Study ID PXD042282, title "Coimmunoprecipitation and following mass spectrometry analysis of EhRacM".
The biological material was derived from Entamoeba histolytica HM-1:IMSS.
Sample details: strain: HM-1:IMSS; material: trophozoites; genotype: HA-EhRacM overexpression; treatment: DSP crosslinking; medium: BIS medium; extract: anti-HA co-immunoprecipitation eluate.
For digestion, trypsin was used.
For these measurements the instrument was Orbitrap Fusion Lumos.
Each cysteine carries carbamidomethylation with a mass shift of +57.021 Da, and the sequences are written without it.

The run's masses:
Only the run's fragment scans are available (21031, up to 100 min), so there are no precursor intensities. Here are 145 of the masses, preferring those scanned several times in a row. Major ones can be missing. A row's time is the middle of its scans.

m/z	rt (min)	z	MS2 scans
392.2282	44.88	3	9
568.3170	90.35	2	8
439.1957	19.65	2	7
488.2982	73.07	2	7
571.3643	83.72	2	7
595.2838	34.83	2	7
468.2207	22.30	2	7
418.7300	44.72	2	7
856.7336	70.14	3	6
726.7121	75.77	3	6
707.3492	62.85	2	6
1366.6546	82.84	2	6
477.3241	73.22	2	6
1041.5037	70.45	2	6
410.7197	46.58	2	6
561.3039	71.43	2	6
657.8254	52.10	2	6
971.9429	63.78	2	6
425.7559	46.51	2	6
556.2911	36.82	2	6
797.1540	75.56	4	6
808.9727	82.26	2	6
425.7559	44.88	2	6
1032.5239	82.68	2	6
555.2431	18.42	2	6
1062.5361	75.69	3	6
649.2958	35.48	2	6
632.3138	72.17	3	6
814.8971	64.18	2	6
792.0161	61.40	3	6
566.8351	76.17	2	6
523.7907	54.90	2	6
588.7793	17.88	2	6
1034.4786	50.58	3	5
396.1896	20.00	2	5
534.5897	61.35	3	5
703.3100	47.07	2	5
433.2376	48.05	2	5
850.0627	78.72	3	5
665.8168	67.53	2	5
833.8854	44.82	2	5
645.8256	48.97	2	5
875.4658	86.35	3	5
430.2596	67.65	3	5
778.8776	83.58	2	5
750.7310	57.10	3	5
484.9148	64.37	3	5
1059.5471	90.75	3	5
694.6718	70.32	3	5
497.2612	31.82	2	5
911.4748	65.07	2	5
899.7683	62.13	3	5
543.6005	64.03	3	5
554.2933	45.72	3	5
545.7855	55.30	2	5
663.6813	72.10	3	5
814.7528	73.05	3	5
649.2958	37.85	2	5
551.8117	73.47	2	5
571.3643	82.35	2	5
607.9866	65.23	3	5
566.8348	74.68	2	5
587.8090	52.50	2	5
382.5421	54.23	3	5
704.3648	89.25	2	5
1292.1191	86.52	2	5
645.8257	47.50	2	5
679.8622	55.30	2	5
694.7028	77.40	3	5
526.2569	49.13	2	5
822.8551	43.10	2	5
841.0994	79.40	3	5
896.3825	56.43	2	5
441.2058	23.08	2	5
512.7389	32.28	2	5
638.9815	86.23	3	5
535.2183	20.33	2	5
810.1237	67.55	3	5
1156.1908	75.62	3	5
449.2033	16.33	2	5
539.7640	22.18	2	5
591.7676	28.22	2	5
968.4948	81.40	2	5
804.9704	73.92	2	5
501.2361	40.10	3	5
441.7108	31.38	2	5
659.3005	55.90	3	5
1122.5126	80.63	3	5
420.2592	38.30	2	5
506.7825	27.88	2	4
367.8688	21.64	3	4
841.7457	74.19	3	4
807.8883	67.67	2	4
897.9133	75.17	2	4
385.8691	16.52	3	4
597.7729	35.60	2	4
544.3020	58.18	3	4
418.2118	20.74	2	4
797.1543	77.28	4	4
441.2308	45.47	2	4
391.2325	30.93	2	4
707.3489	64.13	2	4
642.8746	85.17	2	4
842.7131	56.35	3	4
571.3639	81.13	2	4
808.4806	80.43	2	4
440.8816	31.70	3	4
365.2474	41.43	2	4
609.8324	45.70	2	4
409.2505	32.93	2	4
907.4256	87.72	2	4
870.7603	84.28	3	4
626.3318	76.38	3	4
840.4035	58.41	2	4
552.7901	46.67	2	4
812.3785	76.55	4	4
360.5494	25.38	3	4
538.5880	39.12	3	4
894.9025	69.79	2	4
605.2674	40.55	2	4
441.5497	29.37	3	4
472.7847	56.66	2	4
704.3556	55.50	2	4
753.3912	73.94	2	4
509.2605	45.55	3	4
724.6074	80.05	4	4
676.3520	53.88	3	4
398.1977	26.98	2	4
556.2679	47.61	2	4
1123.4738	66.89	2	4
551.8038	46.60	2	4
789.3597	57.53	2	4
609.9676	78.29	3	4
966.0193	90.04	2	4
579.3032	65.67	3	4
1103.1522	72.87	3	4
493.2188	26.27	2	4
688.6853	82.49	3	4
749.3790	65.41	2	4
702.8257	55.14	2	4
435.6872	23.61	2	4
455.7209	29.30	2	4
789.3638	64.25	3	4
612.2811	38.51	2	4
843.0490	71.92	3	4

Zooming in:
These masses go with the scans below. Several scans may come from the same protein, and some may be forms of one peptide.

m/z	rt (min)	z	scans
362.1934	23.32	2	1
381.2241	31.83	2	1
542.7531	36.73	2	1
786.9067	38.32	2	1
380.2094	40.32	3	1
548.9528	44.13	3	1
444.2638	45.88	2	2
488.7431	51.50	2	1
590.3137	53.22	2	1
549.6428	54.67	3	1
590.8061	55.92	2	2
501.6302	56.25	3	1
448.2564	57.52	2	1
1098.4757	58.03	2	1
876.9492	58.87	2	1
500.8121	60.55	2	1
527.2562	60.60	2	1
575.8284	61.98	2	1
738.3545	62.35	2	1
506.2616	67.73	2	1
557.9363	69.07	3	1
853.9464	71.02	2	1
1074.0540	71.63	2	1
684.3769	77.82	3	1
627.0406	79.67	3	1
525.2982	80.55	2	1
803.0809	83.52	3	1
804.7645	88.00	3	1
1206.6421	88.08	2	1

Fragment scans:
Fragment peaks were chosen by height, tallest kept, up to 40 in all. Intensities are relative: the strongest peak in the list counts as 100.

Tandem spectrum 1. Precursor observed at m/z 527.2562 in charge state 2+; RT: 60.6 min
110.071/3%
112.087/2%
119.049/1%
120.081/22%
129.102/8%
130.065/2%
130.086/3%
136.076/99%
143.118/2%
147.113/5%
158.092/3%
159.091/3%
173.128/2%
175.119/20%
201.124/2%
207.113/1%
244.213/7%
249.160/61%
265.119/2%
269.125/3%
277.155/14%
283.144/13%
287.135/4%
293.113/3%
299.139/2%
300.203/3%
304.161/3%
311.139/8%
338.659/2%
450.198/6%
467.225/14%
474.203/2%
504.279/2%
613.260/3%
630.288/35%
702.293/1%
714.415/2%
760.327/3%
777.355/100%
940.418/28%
Assignments:
y1+: 175.119
y2+: 304.161
y3+: 467.225
y4+: 630.288
y5+: 777.355
y6+: 940.418
b2+: 277.155
y1-NH3+: 158.092
y2-NH3+: 287.135
y3-NH3+: 450.198
y4-NH3+: 613.260
y5-NH3+: 760.327
a2+: 249.160
internal YE-CO: 265.119
internal YF-CO: 283.144
internal YE: 293.113
internal YF: 311.139
internal YFY: 474.203
immonium R-NH3: 112.087
immonium F: 120.081
immonium Y: 136.076
Sequence: LYFYYER
Est. probability: 99%
Source protein: Proteasome regulatory subunit, putative (EHI_179970, C4M648)

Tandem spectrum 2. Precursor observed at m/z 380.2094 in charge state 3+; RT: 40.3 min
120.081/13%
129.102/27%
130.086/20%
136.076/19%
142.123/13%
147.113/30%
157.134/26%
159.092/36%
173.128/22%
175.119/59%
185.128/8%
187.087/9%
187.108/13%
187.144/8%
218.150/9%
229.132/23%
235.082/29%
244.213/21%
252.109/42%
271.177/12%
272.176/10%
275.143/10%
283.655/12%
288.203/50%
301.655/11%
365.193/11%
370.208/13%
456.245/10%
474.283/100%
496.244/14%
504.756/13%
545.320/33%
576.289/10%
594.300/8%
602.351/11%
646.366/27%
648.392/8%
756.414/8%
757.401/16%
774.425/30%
Assignments:
y1+: 175.119
y2+: 288.203
y3+: 474.283
y4+: 545.320
y5+: 646.366
y6+: 774.425
y7++: 456.245
b3+: 365.193
b5+: 594.300
y2-NH3+: 271.177
y3-NH3++: 229.132
y6-H2O+: 756.414
y6-NH3+: 757.401
y8-NH3++: 504.756
b5-H2O+: 576.289
internal NH: 252.109
immonium W: 159.092
Sequence: LNHQTAWLR
Est. probability: 99%
Source protein: Proteasome regulatory subunit, putative (EHI_179970, C4M648)

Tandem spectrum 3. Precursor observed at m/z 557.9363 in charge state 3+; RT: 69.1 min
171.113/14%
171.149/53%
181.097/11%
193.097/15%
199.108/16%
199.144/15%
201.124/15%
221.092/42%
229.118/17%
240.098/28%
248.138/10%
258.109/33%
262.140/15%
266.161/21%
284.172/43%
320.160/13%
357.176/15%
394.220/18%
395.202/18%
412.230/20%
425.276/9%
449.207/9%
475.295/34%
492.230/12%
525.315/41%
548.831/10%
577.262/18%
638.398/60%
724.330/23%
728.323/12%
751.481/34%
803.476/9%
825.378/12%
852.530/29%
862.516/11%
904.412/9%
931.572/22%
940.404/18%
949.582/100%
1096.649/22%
Assignments:
y2+: 262.140
y4+: 492.230
y6+: 825.378
y7+: 940.404
b2+: 199.144
y11-H2O++: 728.323
a2+: 171.149
Sequence: VVEEFKDWFTEDK
Est. probability: 90%
Source protein: Proteasome regulatory subunit, putative (EHI_179970, C4M648)
Further peaks fit a co-eluting peptide: YGVEQFPTILIQHK (3+, m/z 558.31): b2+ 221.092, y2+ 284.172, b3+ 320.160, y3+ 412.230, b4+ 449.207, y4+ 525.315, b5+ 577.262, y5+ 638.398, b6+ 724.330, y6+ 751.481, y7+ 852.530, y8+ 949.582, y9+ 1096.649

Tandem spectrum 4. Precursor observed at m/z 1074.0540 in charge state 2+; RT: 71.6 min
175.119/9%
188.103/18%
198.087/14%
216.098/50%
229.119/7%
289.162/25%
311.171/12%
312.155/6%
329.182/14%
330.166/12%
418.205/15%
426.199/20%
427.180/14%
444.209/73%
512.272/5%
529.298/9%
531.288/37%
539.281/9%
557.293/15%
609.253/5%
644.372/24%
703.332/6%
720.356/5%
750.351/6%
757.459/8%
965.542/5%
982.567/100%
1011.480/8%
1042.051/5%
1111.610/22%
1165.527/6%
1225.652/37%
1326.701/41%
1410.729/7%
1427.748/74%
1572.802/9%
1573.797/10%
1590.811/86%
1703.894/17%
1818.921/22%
Assignments:
y1+: 175.119
y2+: 289.162
y3+: 418.205
y4+: 531.288
y5+: 644.372
y6+: 757.459
y8+: 982.567
y9+: 1111.610
y10+: 1225.652
y11+: 1326.701
y12+: 1427.748
y13+: 1590.811
y14+: 1703.894
y15+: 1818.921
b2+: 216.098
b3+: 329.182
b4+: 444.209
b5+: 557.293
b6+: 720.356
b10+: 1165.527
y8-NH3+: 965.542
y12-NH3+: 1410.729
y13-H2O+: 1572.802
y13-NH3+: 1573.797
b2-H2O+: 198.087
b3-H2O+: 311.171
b3-NH3+: 312.155
b4-H2O+: 426.199
b4-NH3+: 427.180
b5-H2O+: 539.281
b6-NH3+: 703.332
a2+: 188.103
a5+: 529.298
internal LD: 229.119
internal TLD: 330.166
Sequence: NTLDIYTTNEPQIILENR
Est. probability: 99%
Source protein: Proteasome regulatory subunit, putative (EHI_179970, C4M648)

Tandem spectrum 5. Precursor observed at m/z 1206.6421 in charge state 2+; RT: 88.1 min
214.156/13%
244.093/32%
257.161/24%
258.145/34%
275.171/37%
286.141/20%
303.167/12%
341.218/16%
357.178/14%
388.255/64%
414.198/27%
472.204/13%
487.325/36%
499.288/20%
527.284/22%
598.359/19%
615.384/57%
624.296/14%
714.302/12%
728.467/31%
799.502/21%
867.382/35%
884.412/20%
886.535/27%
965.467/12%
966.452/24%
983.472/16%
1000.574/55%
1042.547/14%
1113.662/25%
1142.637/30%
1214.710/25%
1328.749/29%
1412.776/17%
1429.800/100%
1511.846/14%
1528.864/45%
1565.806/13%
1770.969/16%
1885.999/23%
Assignments:
y2+: 275.171
y3+: 388.255
y4+: 487.325
y5+: 615.384
y6+: 728.467
y7+: 799.502
y8+: 886.535
y9+: 1000.574
y10+: 1113.662
y11+: 1214.710
y12+: 1328.749
y13+: 1429.800
y14+: 1528.864
y16+: 1770.969
y17+: 1885.999
b3+: 286.141
b4+: 414.198
b5+: 527.284
b8+: 884.412
b9+: 983.472
y2-H2O+: 257.161
y5-NH3+: 598.359
y13-NH3+: 1412.776
y14-NH3+: 1511.846
b6-H2O+: 624.296
b8-NH3+: 867.382
b9-H2O+: 965.467
b9-NH3+: 966.452
a3+: 258.145
a5+: 499.288
internal DQ: 244.093
internal IQV: 341.218
internal IDQ: 357.178
internal DQLD: 472.204
Sequence: GIDQLDNQVTNTINSAIQVIQK
Est. probability: 99%
Source protein: Proteasome regulatory subunit, putative (EHI_179970, C4M648)

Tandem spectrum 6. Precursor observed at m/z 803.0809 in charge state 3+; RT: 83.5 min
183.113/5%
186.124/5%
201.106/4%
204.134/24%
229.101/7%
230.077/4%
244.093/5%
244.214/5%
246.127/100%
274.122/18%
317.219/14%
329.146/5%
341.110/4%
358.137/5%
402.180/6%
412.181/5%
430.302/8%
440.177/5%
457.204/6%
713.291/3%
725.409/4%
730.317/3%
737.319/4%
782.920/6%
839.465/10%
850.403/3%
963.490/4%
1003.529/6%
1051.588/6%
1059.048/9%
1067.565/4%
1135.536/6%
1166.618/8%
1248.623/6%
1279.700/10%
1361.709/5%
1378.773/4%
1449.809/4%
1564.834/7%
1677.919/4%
Assignments:
y2+: 204.134
y3+: 317.219
y4+: 430.302
y9+: 1051.588
y10+: 1166.618
y11+: 1279.700
y12+: 1378.773
y13+: 1449.809
y13++: 725.409
y14+: 1564.834
y14++: 782.920
y15+: 1677.919
y15++: 839.465
y18++: 1003.529
y19++: 1067.565
b2+: 274.122
b3+: 402.180
b6+: 730.317
y2-H2O+: 186.124
y19-NH3++: 1059.048
b6-NH3+: 713.291
a2+: 246.127
internal DN: 230.077
internal QD: 244.093
internal DNV: 329.146
internal QDN: 358.137
internal QDNV: 457.204
Sequence: CIQDNVIDAVIDHENQILIGK
Est. probability: 99%
Source protein: Proteasome regulatory subunit, putative (EHI_179970, C4M648)

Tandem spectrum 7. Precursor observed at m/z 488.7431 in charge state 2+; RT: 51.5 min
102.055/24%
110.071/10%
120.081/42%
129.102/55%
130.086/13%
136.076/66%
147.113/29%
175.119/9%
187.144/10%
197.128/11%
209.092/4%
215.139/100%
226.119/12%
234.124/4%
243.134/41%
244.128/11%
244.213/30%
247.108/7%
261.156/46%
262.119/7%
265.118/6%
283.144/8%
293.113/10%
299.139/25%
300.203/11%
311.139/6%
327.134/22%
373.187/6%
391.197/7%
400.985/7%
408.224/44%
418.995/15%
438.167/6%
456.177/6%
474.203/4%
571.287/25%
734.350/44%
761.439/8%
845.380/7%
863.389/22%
Assignments:
y1+: 147.113
y2+: 261.156
y3+: 408.224
y4+: 571.287
y5+: 734.350
y6+: 863.389
b2+: 243.134
y1-H2O+: 129.102
y1-NH3+: 130.086
y2-NH3+: 244.128
y3-NH3+: 391.197
y6-H2O+: 845.380
a2+: 215.139
internal FN-CO: 234.124
internal FN: 262.119
internal EY-CO: 265.118
internal YF-CO: 283.144
internal EY: 293.113
internal YY-CO: 299.139
internal YF: 311.139
internal YY: 327.134
internal EYY-H2O: 438.167
internal EYY: 456.177
internal YYF: 474.203
immonium E: 102.055
immonium F: 120.081
immonium Y: 136.076
Sequence: LEYYFNK
Est. probability: 99%
Source protein: Wntless-like transmembrane domain-containing protein (EHI_025100, A0A8U0WPY7)

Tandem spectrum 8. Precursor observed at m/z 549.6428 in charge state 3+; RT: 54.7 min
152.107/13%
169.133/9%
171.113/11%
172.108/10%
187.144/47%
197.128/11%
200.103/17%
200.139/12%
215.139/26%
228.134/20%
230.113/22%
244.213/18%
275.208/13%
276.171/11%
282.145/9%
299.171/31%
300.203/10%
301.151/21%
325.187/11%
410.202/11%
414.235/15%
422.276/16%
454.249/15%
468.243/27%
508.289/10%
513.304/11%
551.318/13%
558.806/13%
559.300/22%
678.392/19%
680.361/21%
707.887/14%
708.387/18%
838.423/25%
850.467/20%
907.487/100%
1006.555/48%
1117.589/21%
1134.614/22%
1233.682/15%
Assignments:
y2+: 275.208
y3+: 422.276
y4+: 551.318
y5+: 680.361
y7+: 850.467
y8+: 907.487
y8++: 454.249
y9+: 1006.555
y10+: 1134.614
y11+: 1233.682
b2+: 215.139
b4+: 414.235
b5+: 513.304
y10-NH3+: 1117.589
y10-H2O++: 558.806
y10-NH3++: 559.300
y13-H2O++: 707.887
y13-NH3++: 708.387
b2-H2O+: 197.128
b3-H2O+: 325.187
a2+: 187.144
internal AV: 171.113
internal QA-CO: 172.108
internal QA: 200.103
internal VQ-CO: 200.139
internal VQ: 228.134
internal TQ: 230.113
internal FK: 276.171
internal QAV: 299.171
internal TQA: 301.151
Sequence: LTQAVQVGGLEEFKK
Est. probability: 99%
Source protein: Proteasome regulatory subunit, putative (EHI_179970, C4M648)

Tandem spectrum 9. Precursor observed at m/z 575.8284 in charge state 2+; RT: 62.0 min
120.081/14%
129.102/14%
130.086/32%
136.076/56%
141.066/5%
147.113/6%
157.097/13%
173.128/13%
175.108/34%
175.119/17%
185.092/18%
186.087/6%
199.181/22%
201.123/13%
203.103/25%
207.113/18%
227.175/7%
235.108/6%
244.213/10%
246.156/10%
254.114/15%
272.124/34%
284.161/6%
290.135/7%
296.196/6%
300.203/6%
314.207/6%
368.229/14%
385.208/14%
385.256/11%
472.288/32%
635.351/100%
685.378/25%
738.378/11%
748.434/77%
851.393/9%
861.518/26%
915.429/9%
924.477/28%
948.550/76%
Assignments:
y1+: 175.119
y3+: 385.256
y4+: 472.288
y5+: 635.351
y6+: 748.434
y7+: 861.518
y8+: 948.550
b2+: 203.103
b3+: 290.135
y3-NH3+: 368.229
b2-H2O+: 185.092
b3-H2O+: 272.124
b4-H2O+: 385.208
a2+: 175.108
internal SL-CO: 173.128
internal LL-CO: 199.181
internal SL: 201.123
internal LL: 227.175
internal SLL-H2O: 296.196
internal SLL: 314.207
immonium Y: 136.076
Sequence: TTSLLYSPLR
Est. probability: 99%
Source protein: Proteasome regulatory subunit, putative (EHI_179970, C4M648)

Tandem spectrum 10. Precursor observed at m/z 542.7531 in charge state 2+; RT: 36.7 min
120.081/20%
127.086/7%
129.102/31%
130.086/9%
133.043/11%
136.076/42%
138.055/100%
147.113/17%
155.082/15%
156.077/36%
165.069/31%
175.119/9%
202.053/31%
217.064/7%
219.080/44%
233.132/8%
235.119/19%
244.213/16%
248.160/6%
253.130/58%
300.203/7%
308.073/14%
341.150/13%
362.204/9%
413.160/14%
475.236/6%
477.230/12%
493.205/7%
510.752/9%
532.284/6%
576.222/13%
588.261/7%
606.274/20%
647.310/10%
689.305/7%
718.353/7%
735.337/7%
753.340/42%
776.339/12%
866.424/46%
Assignments:
y1+: 147.113
y2+: 248.160
y3+: 362.204
y4+: 477.230
y5+: 606.274
y6+: 753.340
y7+: 866.424
b2+: 219.080
y1-H2O+: 129.102
y1-NH3+: 130.086
y5-H2O+: 588.261
y6-H2O+: 735.337
b2-CH4SO+: 155.082
parent-CH4SO++: 510.752
immonium F: 120.081
Sequence: AM(+15.99)IFEDNTK
Est. probability: 99%
Source protein: Proteasome regulatory subunit, putative (EHI_179970, C4M648)

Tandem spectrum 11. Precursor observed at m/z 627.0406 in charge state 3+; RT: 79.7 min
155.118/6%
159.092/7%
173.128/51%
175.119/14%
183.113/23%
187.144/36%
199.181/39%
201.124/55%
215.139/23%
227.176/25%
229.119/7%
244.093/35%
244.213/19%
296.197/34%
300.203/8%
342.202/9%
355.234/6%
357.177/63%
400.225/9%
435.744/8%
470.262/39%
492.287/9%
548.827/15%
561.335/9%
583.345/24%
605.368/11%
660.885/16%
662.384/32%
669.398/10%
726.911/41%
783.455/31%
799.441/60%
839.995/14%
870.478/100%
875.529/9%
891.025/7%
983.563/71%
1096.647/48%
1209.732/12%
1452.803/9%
Assignments:
y1+: 175.119
y5+: 561.335
y6+: 662.384
y7+: 799.441
y7++: 400.225
y8+: 870.478
y8++: 435.744
y9+: 983.563
y9++: 492.287
y10+: 1096.647
y10++: 548.827
y11+: 1209.732
y11++: 605.368
y12++: 669.398
y13+: 1452.803
y13++: 726.911
y15++: 839.995
b2+: 201.124
b7+: 783.455
y12-NH3++: 660.885
b2-H2O+: 183.113
b3-H2O+: 296.197
a2+: 173.128
internal TI-CO: 187.144
internal II-CO: 199.181
internal TI: 215.139
internal II: 227.176
internal ID: 229.119
internal DQ: 244.093
internal IID: 342.202
internal QLL: 355.234
internal IDQ: 357.177
internal IIDQ: 470.262
Sequence: VTIIDQLLIAHTTATLR
Est. probability: 99%
Source protein: Proteasome regulatory subunit, putative (EHI_179970, C4M648)

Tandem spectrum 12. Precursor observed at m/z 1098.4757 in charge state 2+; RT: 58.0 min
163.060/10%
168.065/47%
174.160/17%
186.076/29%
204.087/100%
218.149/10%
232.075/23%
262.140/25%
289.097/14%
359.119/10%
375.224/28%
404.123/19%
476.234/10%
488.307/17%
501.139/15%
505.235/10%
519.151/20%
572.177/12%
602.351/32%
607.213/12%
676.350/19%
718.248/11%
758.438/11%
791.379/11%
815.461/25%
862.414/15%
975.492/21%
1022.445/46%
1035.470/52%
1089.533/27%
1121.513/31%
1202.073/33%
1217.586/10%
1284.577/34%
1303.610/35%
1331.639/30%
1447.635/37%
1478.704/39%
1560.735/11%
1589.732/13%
Assignments:
y2+: 262.140
y3+: 375.224
y4+: 488.307
y5+: 602.351
y7+: 758.438
y8+: 815.461
y9+: 975.492
y10+: 1089.533
y11+: 1217.586
y12+: 1331.639
y13+: 1478.704
b2+: 232.075
b3+: 289.097
b4+: 404.123
b5+: 519.151
b7+: 718.248
y14-NH3+: 1589.732
b5-H2O+: 501.139
b6-H2O+: 572.177
internal AGDD: 359.119
Sequence: CAGDDAQFNQNCGGVNLLDK
Est. probability: 99%
Source protein: Wntless-like transmembrane domain-containing protein (EHI_025100, A0A8U0WPY7)

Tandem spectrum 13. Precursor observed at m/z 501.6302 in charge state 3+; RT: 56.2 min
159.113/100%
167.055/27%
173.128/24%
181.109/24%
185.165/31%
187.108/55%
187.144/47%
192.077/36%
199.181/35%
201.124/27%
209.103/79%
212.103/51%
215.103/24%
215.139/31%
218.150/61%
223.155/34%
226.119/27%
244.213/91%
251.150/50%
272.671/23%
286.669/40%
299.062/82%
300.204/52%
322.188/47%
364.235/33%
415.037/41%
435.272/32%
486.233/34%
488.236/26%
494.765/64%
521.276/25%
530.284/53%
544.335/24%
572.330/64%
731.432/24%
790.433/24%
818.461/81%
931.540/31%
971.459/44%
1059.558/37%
Assignments:
y2+: 218.150
y7+: 731.432
y8+: 818.461
y9+: 931.540
b2+: 209.103
b3+: 322.188
b4+: 435.272
b5+: 572.330
b5++: 286.669
b9++: 494.765
b10+: 1059.558
b10++: 530.284
y2-NH3+: 201.124
b10-H2O++: 521.276
a2+: 181.109
a5+: 544.335
internal HLL: 364.235
Sequence: AHLLHISTDALIAK
Est. probability: 99%
Source protein: Proteasome regulatory subunit, putative (EHI_179970, C4M648)

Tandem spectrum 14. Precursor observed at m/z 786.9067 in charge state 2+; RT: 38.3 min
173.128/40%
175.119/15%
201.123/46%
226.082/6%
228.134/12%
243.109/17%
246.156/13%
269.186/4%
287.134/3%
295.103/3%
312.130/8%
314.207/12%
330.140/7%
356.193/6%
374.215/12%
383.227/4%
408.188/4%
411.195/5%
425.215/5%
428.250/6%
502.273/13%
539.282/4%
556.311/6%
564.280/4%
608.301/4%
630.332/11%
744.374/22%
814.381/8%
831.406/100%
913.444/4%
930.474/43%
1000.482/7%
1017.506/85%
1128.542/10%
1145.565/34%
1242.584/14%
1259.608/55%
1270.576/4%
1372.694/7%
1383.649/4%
Assignments:
y1+: 175.119
y2+: 246.156
y3+: 374.215
y4+: 502.273
y5+: 630.332
y6+: 744.374
y7+: 831.406
y8+: 930.474
y9+: 1017.506
y10+: 1145.565
y11+: 1259.608
y12+: 1372.694
b2+: 201.123
b3+: 314.207
b4+: 428.250
b5+: 556.311
y7-NH3+: 814.381
y8-NH3+: 913.444
y9-NH3+: 1000.482
y10-NH3+: 1128.542
y10-H2O++: 564.280
y11-NH3+: 1242.584
b5-NH3+: 539.282
a2+: 173.128
internal IN: 228.134
internal NQ: 243.109
internal NQS-H2O: 312.130
internal NQS: 330.140
internal INQ: 356.193
Sequence: SLINQSVSNQQQAR
Est. probability: 99%
Source protein: Proteasome regulatory subunit, putative (EHI_179970, C4M648)

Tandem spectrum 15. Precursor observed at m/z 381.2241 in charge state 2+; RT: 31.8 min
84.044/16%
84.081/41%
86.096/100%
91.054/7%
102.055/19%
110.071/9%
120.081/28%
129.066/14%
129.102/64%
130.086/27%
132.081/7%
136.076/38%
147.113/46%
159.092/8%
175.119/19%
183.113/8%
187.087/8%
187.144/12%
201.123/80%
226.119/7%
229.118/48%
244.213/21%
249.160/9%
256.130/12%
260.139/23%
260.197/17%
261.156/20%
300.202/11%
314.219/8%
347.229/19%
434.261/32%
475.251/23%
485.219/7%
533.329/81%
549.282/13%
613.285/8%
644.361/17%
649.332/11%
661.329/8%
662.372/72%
Assignments:
y1+: 147.113
y2+: 260.197
y3+: 347.229
y4+: 434.261
y5+: 533.329
y6+: 662.372
b2+: 229.118
y1-H2O+: 129.102
y1-NH3+: 130.086
y6-H2O+: 644.361
a2+: 201.123
immonium E-H2O: 84.044
immonium K-NH3: 84.081
immonium L/I: 86.096
immonium E: 102.055
Sequence: VEVSSLK
Est. probability: 99%
Source protein: Wntless-like transmembrane domain-containing protein (EHI_025100, A0A8U0WPY7)

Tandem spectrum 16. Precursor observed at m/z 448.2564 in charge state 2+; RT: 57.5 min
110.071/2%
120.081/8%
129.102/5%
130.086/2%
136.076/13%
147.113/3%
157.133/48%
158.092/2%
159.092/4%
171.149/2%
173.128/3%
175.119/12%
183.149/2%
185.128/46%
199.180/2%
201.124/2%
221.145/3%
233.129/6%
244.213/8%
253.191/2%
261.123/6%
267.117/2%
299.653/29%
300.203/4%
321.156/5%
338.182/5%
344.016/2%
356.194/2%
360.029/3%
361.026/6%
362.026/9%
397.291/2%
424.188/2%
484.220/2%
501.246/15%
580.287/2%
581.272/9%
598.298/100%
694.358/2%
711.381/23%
Assignments:
y1+: 175.119
y2+: 338.182
y3+: 501.246
y4+: 598.298
y4++: 299.653
y5+: 711.381
y5++: 356.194
b2+: 185.128
y1-NH3+: 158.092
y2-NH3+: 321.156
y3-NH3+: 484.220
y4-H2O+: 580.287
y4-NH3+: 581.272
y5-NH3+: 694.358
a2+: 157.133
internal PY-CO: 233.129
internal PY: 261.123
internal PYY: 424.188
immonium Y: 136.076
Sequence: ALLPYYR
Est. probability: 99%
Source protein: Proteasome regulatory subunit, putative (EHI_179970, C4M648)

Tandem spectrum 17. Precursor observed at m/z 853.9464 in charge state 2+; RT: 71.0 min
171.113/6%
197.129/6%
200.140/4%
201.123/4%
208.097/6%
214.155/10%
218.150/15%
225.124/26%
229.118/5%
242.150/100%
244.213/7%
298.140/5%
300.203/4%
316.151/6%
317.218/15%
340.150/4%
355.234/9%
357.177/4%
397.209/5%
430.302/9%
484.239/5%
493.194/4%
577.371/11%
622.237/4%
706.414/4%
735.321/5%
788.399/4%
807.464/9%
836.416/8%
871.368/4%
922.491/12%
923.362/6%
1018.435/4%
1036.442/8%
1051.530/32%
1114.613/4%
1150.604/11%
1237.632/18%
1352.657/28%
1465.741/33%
Assignments:
y2+: 218.150
y3+: 317.218
y4+: 430.302
y5+: 577.371
y6+: 706.414
y7+: 807.464
y8+: 922.491
y9+: 1051.530
y10+: 1150.604
y11+: 1237.632
y12+: 1352.657
y13+: 1465.741
b2+: 242.150
b3+: 355.234
y2-H2O+: 200.140
y2-NH3+: 201.123
y14-H2O++: 788.399
b2-NH3+: 225.124
a2+: 214.155
internal VA: 171.113
internal LD: 229.118
internal LDS-H2O: 298.140
internal LDS: 316.151
internal QLD: 357.177
internal DTEF: 493.194
Sequence: LQLDSVEDTEFIVAK
Est. probability: 99%
Source protein: Proteasome regulatory subunit, putative (EHI_179970, C4M648)

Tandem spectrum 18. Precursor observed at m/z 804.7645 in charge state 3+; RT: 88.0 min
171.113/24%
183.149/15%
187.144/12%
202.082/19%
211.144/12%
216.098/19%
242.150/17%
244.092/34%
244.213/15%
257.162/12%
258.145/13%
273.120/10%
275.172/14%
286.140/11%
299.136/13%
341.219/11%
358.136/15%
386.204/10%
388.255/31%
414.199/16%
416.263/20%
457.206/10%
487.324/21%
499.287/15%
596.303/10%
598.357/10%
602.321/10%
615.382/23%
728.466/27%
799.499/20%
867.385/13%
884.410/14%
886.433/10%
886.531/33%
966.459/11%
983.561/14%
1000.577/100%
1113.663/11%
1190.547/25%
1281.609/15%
The same neutral mass as scan 5, in a different charge state and at about the same time. Recurring here: that scan's y3+, y4+, y5+, y6+, y7+, y8+, y9+ and y10+.
Assignments:
y2+: 275.172
y3+: 388.255
y4+: 487.324
y5+: 615.382
y6+: 728.466
y7+: 799.499
y8+: 886.531
y9+: 1000.577
y10+: 1113.663
b2+: 171.113
b3+: 286.140
b4+: 414.199
b8+: 884.410
y2-H2O+: 257.162
y5-NH3+: 598.357
y9-NH3+: 983.561
b8-NH3+: 867.385
b9-NH3+: 966.459
b12-H2O+: 1281.609
a3+: 258.145
a4+: 386.204
internal NS: 202.082
internal TN: 216.098
internal QL: 242.150
internal DQ: 244.092
internal NSA: 273.120
internal IQV: 341.219
internal DNQ: 358.136
internal DNQV: 457.206
Sequence: GIDQLDNQVTNTINSAIQVIQK
Est. probability: 99%
Source protein: Proteasome regulatory subunit, putative (EHI_179970, C4M648)

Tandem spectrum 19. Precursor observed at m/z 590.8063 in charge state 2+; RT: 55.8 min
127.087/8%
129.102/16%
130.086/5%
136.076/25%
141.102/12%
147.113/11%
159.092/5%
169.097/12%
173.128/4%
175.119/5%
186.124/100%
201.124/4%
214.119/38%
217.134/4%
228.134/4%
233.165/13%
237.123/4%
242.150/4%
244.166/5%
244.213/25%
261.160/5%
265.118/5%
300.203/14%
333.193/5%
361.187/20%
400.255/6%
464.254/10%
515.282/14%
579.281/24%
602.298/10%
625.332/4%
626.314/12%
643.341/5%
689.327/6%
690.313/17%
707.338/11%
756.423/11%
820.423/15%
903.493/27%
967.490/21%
Assignments:
y1+: 147.113
y4+: 464.254
y5+: 579.281
y6+: 707.338
y7+: 820.423
y8+: 967.490
b2+: 214.119
b3+: 361.187
y1-H2O+: 129.102
y1-NH3+: 130.086
y4-CH4SO+: 400.255
y5-CH4SO+: 515.282
y6-CH4SO+: 643.341
y6-NH3+: 690.313
y7-CH4SO+: 756.423
y8-CH4SO+: 903.493
a2+: 186.124
a3+: 333.193
internal FL-CO: 233.165
internal LQ: 242.150
internal FL: 261.160
Sequence: NVFLQN(+0.98)GM(+15.99)LK
Est. probability: 99%
Source protein: Proteasome regulatory subunit, putative (EHI_179970, C4M648)

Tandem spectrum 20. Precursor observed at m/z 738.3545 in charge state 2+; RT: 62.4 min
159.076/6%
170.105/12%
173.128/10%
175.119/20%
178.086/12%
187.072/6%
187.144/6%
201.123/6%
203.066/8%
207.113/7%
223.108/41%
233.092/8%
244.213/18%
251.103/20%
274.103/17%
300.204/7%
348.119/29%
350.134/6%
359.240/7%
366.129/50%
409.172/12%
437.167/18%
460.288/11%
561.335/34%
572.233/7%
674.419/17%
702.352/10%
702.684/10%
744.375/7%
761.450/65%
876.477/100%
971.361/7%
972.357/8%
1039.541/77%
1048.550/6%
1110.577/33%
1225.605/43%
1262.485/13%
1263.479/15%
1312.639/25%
Assignments:
y1+: 175.119
y3+: 359.240
y4+: 460.288
y5+: 561.335
y6+: 674.419
y7+: 761.450
y8+: 876.477
y9+: 1039.541
y10+: 1110.577
y11+: 1225.605
y12+: 1312.639
b2+: 251.103
b3+: 366.129
b4+: 437.167
b2-H2O+: 233.092
b3-H2O+: 348.119
a2+: 223.108
a4+: 409.172
internal DA-CO: 159.076
internal SL-CO: 173.128
internal DA: 187.072
internal SL: 201.123
internal SD: 203.066
internal SDA: 274.103
internal DAY: 350.134
Sequence: YSDAYDSLTTAIR
Est. probability: 99%
Source protein: Proteasome regulatory subunit, putative (EHI_179970, C4M648)

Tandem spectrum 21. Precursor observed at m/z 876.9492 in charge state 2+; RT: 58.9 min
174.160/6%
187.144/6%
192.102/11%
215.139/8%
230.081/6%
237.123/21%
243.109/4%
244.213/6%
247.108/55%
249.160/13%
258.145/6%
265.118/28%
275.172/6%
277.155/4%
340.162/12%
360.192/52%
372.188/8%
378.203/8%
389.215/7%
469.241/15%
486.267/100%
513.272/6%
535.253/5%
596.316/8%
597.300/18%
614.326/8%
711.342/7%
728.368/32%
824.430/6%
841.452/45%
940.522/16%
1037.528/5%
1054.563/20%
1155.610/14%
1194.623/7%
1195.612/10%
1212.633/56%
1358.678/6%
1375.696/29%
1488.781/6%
Assignments:
y2+: 275.172
y3+: 389.215
y4+: 486.267
y5+: 614.326
y6+: 728.368
y7+: 841.452
y8+: 940.522
y9+: 1054.563
y10+: 1155.610
y11+: 1212.633
y12+: 1375.696
y13+: 1488.781
b2+: 265.118
b3+: 378.203
y2-NH3+: 258.145
y3-NH3+: 372.188
y4-NH3+: 469.241
y5-NH3+: 597.300
y6-NH3+: 711.342
y7-NH3+: 824.430
y9-NH3+: 1037.528
y11-H2O+: 1194.623
y11-NH3+: 1195.612
y12-NH3+: 1358.678
b2-H2O+: 247.108
b3-H2O+: 360.192
a2+: 237.123
internal TL-CO: 187.144
internal TL: 215.139
internal NQ: 243.109
internal LY-CO: 249.160
internal LY: 277.155
internal NQP: 340.162
Sequence: YTLYGTNVLNQPNQK
Est. probability: 99%
Source protein: Wntless-like transmembrane domain-containing protein (EHI_025100, A0A8U0WPY7)

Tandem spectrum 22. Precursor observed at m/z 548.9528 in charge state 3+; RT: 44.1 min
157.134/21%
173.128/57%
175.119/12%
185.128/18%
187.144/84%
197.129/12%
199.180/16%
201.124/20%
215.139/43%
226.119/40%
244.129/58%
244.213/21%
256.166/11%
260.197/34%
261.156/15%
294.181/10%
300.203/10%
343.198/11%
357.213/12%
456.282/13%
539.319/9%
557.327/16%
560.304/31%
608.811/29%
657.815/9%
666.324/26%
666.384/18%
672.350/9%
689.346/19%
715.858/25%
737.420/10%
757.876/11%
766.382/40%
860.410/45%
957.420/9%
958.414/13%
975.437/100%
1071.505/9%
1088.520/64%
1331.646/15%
Assignments:
y1+: 175.119
y11++: 608.811
y14++: 766.382
b2+: 201.124
y14-NH3++: 757.876
a2+: 173.128
Sequence: ISVESVSSHGFSRPR
Est. probability: 50%
Source protein: RhoGAP domain containing protein (EHI_031290, C4M4L1), if the peptide is right

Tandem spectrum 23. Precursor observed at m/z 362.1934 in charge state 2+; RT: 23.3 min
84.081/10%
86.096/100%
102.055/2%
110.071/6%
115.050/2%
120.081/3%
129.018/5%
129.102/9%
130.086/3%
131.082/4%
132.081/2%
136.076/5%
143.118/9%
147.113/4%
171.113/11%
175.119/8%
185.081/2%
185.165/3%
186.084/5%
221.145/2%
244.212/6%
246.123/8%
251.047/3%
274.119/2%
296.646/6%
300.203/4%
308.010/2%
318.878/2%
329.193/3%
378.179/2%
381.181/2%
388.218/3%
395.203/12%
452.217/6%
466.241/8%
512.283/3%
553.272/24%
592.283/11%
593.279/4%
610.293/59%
Assignments:
y1+: 175.119
y3+: 395.203
y4+: 466.241
y5+: 553.272
y6+: 610.293
b2+: 171.113
y3-NH3+: 378.179
y6-H2O+: 592.283
y6-H2O++: 296.646
a2+: 143.118
immonium L/I: 86.096
immonium Y: 136.076
Sequence: LGSAGYR
Est. probability: 99%
Source protein: Wntless-like transmembrane domain-containing protein (EHI_025100, A0A8U0WPY7)

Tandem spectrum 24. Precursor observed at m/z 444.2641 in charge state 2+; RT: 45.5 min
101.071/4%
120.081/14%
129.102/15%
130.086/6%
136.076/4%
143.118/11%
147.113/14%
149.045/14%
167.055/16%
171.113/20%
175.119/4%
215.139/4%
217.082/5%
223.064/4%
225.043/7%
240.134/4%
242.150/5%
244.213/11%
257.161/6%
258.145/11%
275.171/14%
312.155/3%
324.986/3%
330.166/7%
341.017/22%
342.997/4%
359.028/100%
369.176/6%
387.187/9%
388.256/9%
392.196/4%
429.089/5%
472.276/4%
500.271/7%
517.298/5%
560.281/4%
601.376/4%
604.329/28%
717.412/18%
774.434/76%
Assignments:
y1+: 147.113
y2+: 275.171
y3+: 388.256
y4+: 517.298
y5+: 604.329
y6+: 717.412
y7+: 774.434
b2+: 171.113
b5+: 500.271
y1-H2O+: 129.102
y1-NH3+: 130.086
y2-H2O+: 257.161
y2-NH3+: 258.145
a2+: 143.118
a5+: 472.276
internal SE: 217.082
internal IQ: 242.150
internal LSE-H2O: 312.155
internal LSE: 330.166
internal GLSE: 387.187
immonium Q: 101.071
Sequence: IGLSEIQK
Est. probability: 99%
Source protein: Proteasome regulatory subunit, putative (EHI_179970, C4M648)

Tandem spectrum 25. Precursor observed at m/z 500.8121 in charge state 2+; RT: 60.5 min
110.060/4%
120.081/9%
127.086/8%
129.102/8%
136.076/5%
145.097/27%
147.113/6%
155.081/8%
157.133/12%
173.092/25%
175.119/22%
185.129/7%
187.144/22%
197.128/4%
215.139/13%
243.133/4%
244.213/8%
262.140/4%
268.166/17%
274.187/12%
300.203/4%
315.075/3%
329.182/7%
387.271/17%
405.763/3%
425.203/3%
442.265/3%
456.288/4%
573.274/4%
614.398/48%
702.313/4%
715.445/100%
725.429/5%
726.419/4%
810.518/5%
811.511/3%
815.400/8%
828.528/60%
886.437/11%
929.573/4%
Assignments:
y1+: 175.119
y2+: 274.187
y3+: 387.271
y5+: 614.398
y6+: 715.445
y7+: 828.528
y8+: 929.573
b2+: 173.092
y7-H2O+: 810.518
y7-H2O++: 405.763
y8-H2O++: 456.288
b2-H2O+: 155.081
b3-H2O+: 268.166
a2+: 145.097
internal TL-CO: 187.144
internal TL-H2O: 197.128
internal TL: 215.139
internal LTN: 329.182
internal LTNL: 442.265
Sequence: ATLTNLIVR
Est. probability: 99%
Source protein: Proteasome regulatory subunit, putative (EHI_179970, C4M648)

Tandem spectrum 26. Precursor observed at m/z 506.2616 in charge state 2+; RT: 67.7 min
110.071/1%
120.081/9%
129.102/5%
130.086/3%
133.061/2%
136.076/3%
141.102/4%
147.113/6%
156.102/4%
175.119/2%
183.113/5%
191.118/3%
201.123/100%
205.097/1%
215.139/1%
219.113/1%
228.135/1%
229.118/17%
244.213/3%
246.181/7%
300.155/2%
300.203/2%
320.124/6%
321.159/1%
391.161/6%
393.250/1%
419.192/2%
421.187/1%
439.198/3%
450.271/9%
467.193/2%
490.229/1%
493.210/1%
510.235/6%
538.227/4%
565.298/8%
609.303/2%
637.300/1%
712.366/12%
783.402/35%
Assignments:
y1+: 147.113
y2+: 246.181
y3+: 393.250
y4+: 450.271
y5+: 565.298
y6+: 712.366
y7+: 783.402
b2+: 229.118
b3+: 300.155
y1-H2O+: 129.102
y1-NH3+: 130.086
a2+: 201.123
internal AF-CO: 191.118
internal GF: 205.097
internal AF: 219.113
internal FDG: 320.124
internal AFDG: 391.161
internal DGFV: 419.192
internal FDGF: 467.193
immonium F: 120.081
Sequence: DIAFDGFVK
Est. probability: 99%
Source protein: Wntless-like transmembrane domain-containing protein (EHI_025100, A0A8U0WPY7)

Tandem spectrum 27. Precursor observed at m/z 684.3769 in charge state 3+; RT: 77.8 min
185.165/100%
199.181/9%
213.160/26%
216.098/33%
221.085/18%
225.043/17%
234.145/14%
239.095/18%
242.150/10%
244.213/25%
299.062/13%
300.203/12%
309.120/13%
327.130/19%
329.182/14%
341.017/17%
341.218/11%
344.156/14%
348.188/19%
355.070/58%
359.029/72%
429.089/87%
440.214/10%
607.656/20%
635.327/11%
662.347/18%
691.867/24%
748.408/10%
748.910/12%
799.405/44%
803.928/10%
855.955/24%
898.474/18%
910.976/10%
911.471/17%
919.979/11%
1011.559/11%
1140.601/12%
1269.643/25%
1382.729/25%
Assignments:
y2+: 234.145
y3+: 348.188
y6+: 662.347
y7+: 799.405
y8+: 898.474
y9+: 1011.559
y10+: 1140.601
y11+: 1269.643
y11++: 635.327
y12+: 1382.729
y12++: 691.867
y13++: 748.408
y15++: 855.955
y16++: 919.979
b2+: 213.160
b3+: 341.218
y14-NH3++: 803.928
y16-H2O++: 910.976
y16-NH3++: 911.471
a2+: 185.165
internal QS: 216.098
internal IQ: 242.150
internal IQS: 329.182
internal QSQ: 344.156
y13++ 13C: 748.910
Sequence: VIQSQIIEELVHNSINSK
Est. probability: 99%
Source protein: Conserved oligomeric Golgi complex subunit 3 (EHI_147890, C4M906)

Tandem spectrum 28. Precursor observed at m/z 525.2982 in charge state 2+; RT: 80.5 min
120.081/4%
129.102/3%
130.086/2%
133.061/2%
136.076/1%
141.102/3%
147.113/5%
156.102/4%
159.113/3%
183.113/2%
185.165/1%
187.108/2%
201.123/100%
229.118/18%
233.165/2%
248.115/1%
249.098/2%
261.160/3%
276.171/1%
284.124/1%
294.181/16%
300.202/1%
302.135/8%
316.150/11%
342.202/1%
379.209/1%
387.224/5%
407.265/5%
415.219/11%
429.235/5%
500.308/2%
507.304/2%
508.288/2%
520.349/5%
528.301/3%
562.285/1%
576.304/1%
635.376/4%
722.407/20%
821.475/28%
Assignments:
y1+: 147.113
y2+: 294.181
y3+: 407.265
y4+: 520.349
y5+: 635.376
y6+: 722.407
y7+: 821.475
b2+: 229.118
b4+: 415.219
y1-H2O+: 129.102
y1-NH3+: 130.086
y2-H2O+: 276.171
a2+: 201.123
a4+: 387.224
internal VS-CO: 159.113
internal VS: 187.108
internal IF-CO: 233.165
internal IF: 261.160
internal VSD-H2O: 284.124
internal VSD: 302.135
internal SDL: 316.150
internal DLI: 342.202
internal SDLI: 429.235
immonium F: 120.081
Sequence: DIVSDLIFK
Est. probability: 99%
Source protein: Wntless-like transmembrane domain-containing protein (EHI_025100, A0A8U0WPY7)

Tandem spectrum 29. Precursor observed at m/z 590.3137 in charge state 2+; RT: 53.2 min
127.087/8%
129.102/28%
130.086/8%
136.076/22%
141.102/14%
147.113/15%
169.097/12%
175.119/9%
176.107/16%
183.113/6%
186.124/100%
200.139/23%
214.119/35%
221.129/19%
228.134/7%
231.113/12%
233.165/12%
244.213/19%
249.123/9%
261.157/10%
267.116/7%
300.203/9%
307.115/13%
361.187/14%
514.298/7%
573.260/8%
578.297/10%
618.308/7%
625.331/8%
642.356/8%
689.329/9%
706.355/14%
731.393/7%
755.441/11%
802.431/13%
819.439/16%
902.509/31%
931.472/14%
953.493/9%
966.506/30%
Relative to scan 19, this peptide measures about 0.99 Da lighter. Recurring here: scan 19's b2+, b3+ and y1+. Shifted by that mass: scan 19's y5+ to 578.297, y6+ to 706.355, y7+ to 819.439, y8+ to 966.506.
Assignments:
y1+: 147.113
y5+: 578.297
y6+: 706.355
y7+: 819.439
y8+: 966.506
b2+: 214.119
b3+: 361.187
y1-H2O+: 129.102
y1-NH3+: 130.086
y5-CH4SO+: 514.298
y6-CH4SO+: 642.356
y6-NH3+: 689.329
y7-CH4SO+: 755.441
y8-CH4SO+: 902.509
a2+: 186.124
Sequence: NVFLQNGM(+15.99)LK
Est. probability: 99%
Source protein: Proteasome regulatory subunit, putative (EHI_179970, C4M648)

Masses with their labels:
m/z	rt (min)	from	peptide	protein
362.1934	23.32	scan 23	LGSAGYR	Wntless-like transmembrane domain-containing protein (A0A8U0WPY7)
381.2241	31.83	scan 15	VEVSSLK	Wntless-like transmembrane domain-containing protein (A0A8U0WPY7)
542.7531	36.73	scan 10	AM(+15.99)IFEDNTK	Proteasome regulatory subunit, putative (C4M648)
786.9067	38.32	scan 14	SLINQSVSNQQQAR	Proteasome regulatory subunit, putative (C4M648)
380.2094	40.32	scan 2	LNHQTAWLR	Proteasome regulatory subunit, putative (C4M648)
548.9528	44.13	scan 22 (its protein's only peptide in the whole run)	ISVESVSSHGFSRPR (uncertain)	RhoGAP domain containing protein (C4M4L1), if the peptide is right (rests on one peptide)
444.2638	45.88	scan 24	IGLSEIQK	Proteasome regulatory subunit, putative (C4M648)
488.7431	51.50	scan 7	LEYYFNK	Wntless-like transmembrane domain-containing protein (A0A8U0WPY7)
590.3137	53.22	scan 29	NVFLQNGM(+15.99)LK	Proteasome regulatory subunit, putative (C4M648)
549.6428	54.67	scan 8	LTQAVQVGGLEEFKK	Proteasome regulatory subunit, putative (C4M648)
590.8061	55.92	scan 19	NVFLQN(+0.98)GM(+15.99)LK	Proteasome regulatory subunit, putative (C4M648)
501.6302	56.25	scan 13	AHLLHISTDALIAK	Proteasome regulatory subunit, putative (C4M648)
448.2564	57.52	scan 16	ALLPYYR	Proteasome regulatory subunit, putative (C4M648)
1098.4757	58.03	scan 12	CAGDDAQFNQNCGGVNLLDK	Wntless-like transmembrane domain-containing protein (A0A8U0WPY7)
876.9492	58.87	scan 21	YTLYGTNVLNQPNQK	Wntless-like transmembrane domain-containing protein (A0A8U0WPY7)
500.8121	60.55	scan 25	ATLTNLIVR	Proteasome regulatory subunit, putative (C4M648)
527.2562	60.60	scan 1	LYFYYER	Proteasome regulatory subunit, putative (C4M648)
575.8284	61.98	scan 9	TTSLLYSPLR	Proteasome regulatory subunit, putative (C4M648)
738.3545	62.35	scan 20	YSDAYDSLTTAIR	Proteasome regulatory subunit, putative (C4M648)
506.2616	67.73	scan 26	DIAFDGFVK	Wntless-like transmembrane domain-containing protein (A0A8U0WPY7)
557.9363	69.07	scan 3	VVEEFKDWFTEDK	Proteasome regulatory subunit, putative (C4M648)
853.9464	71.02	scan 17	LQLDSVEDTEFIVAK	Proteasome regulatory subunit, putative (C4M648)
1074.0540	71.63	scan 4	NTLDIYTTNEPQIILENR	Proteasome regulatory subunit, putative (C4M648)
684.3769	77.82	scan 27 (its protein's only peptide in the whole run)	VIQSQIIEELVHNSINSK	Conserved oligomeric Golgi complex subunit 3 (C4M906) (rests on one peptide)
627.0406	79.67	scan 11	VTIIDQLLIAHTTATLR	Proteasome regulatory subunit, putative (C4M648)
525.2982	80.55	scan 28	DIVSDLIFK	Wntless-like transmembrane domain-containing protein (A0A8U0WPY7)
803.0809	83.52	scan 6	CIQDNVIDAVIDHENQILIGK	Proteasome regulatory subunit, putative (C4M648)
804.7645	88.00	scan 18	GIDQLDNQVTNTINSAIQVIQK	Proteasome regulatory subunit, putative (C4M648)
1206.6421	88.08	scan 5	GIDQLDNQVTNTINSAIQVIQK	Proteasome regulatory subunit, putative (C4M648)

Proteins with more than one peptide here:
- Scans 1, 2, 3, 4, 5, 6, 8, 9, 10, 11, 13, 14, 16, 17, 18, 19, 20, 24, 25 and 29: 18 peptides of Proteasome regulatory subunit, putative (EHI_179970, C4M648). These scans cover residues 8-29, 42-50, 69-78, 146-166, 173-189, 196-204, 222-235, 250-262, 295-339, 366-373, 375-428 and 442-450 of its 473 residues.
- Scans 7, 12, 15, 21, 23, 26 and 28: 7 peptides of Wntless-like transmembrane domain-containing protein (EHI_025100, A0A8U0WPY7). These scans cover residues 60-79, 99-105, 111-119, 122-143, 192-200 and 385-391 of its 491 residues.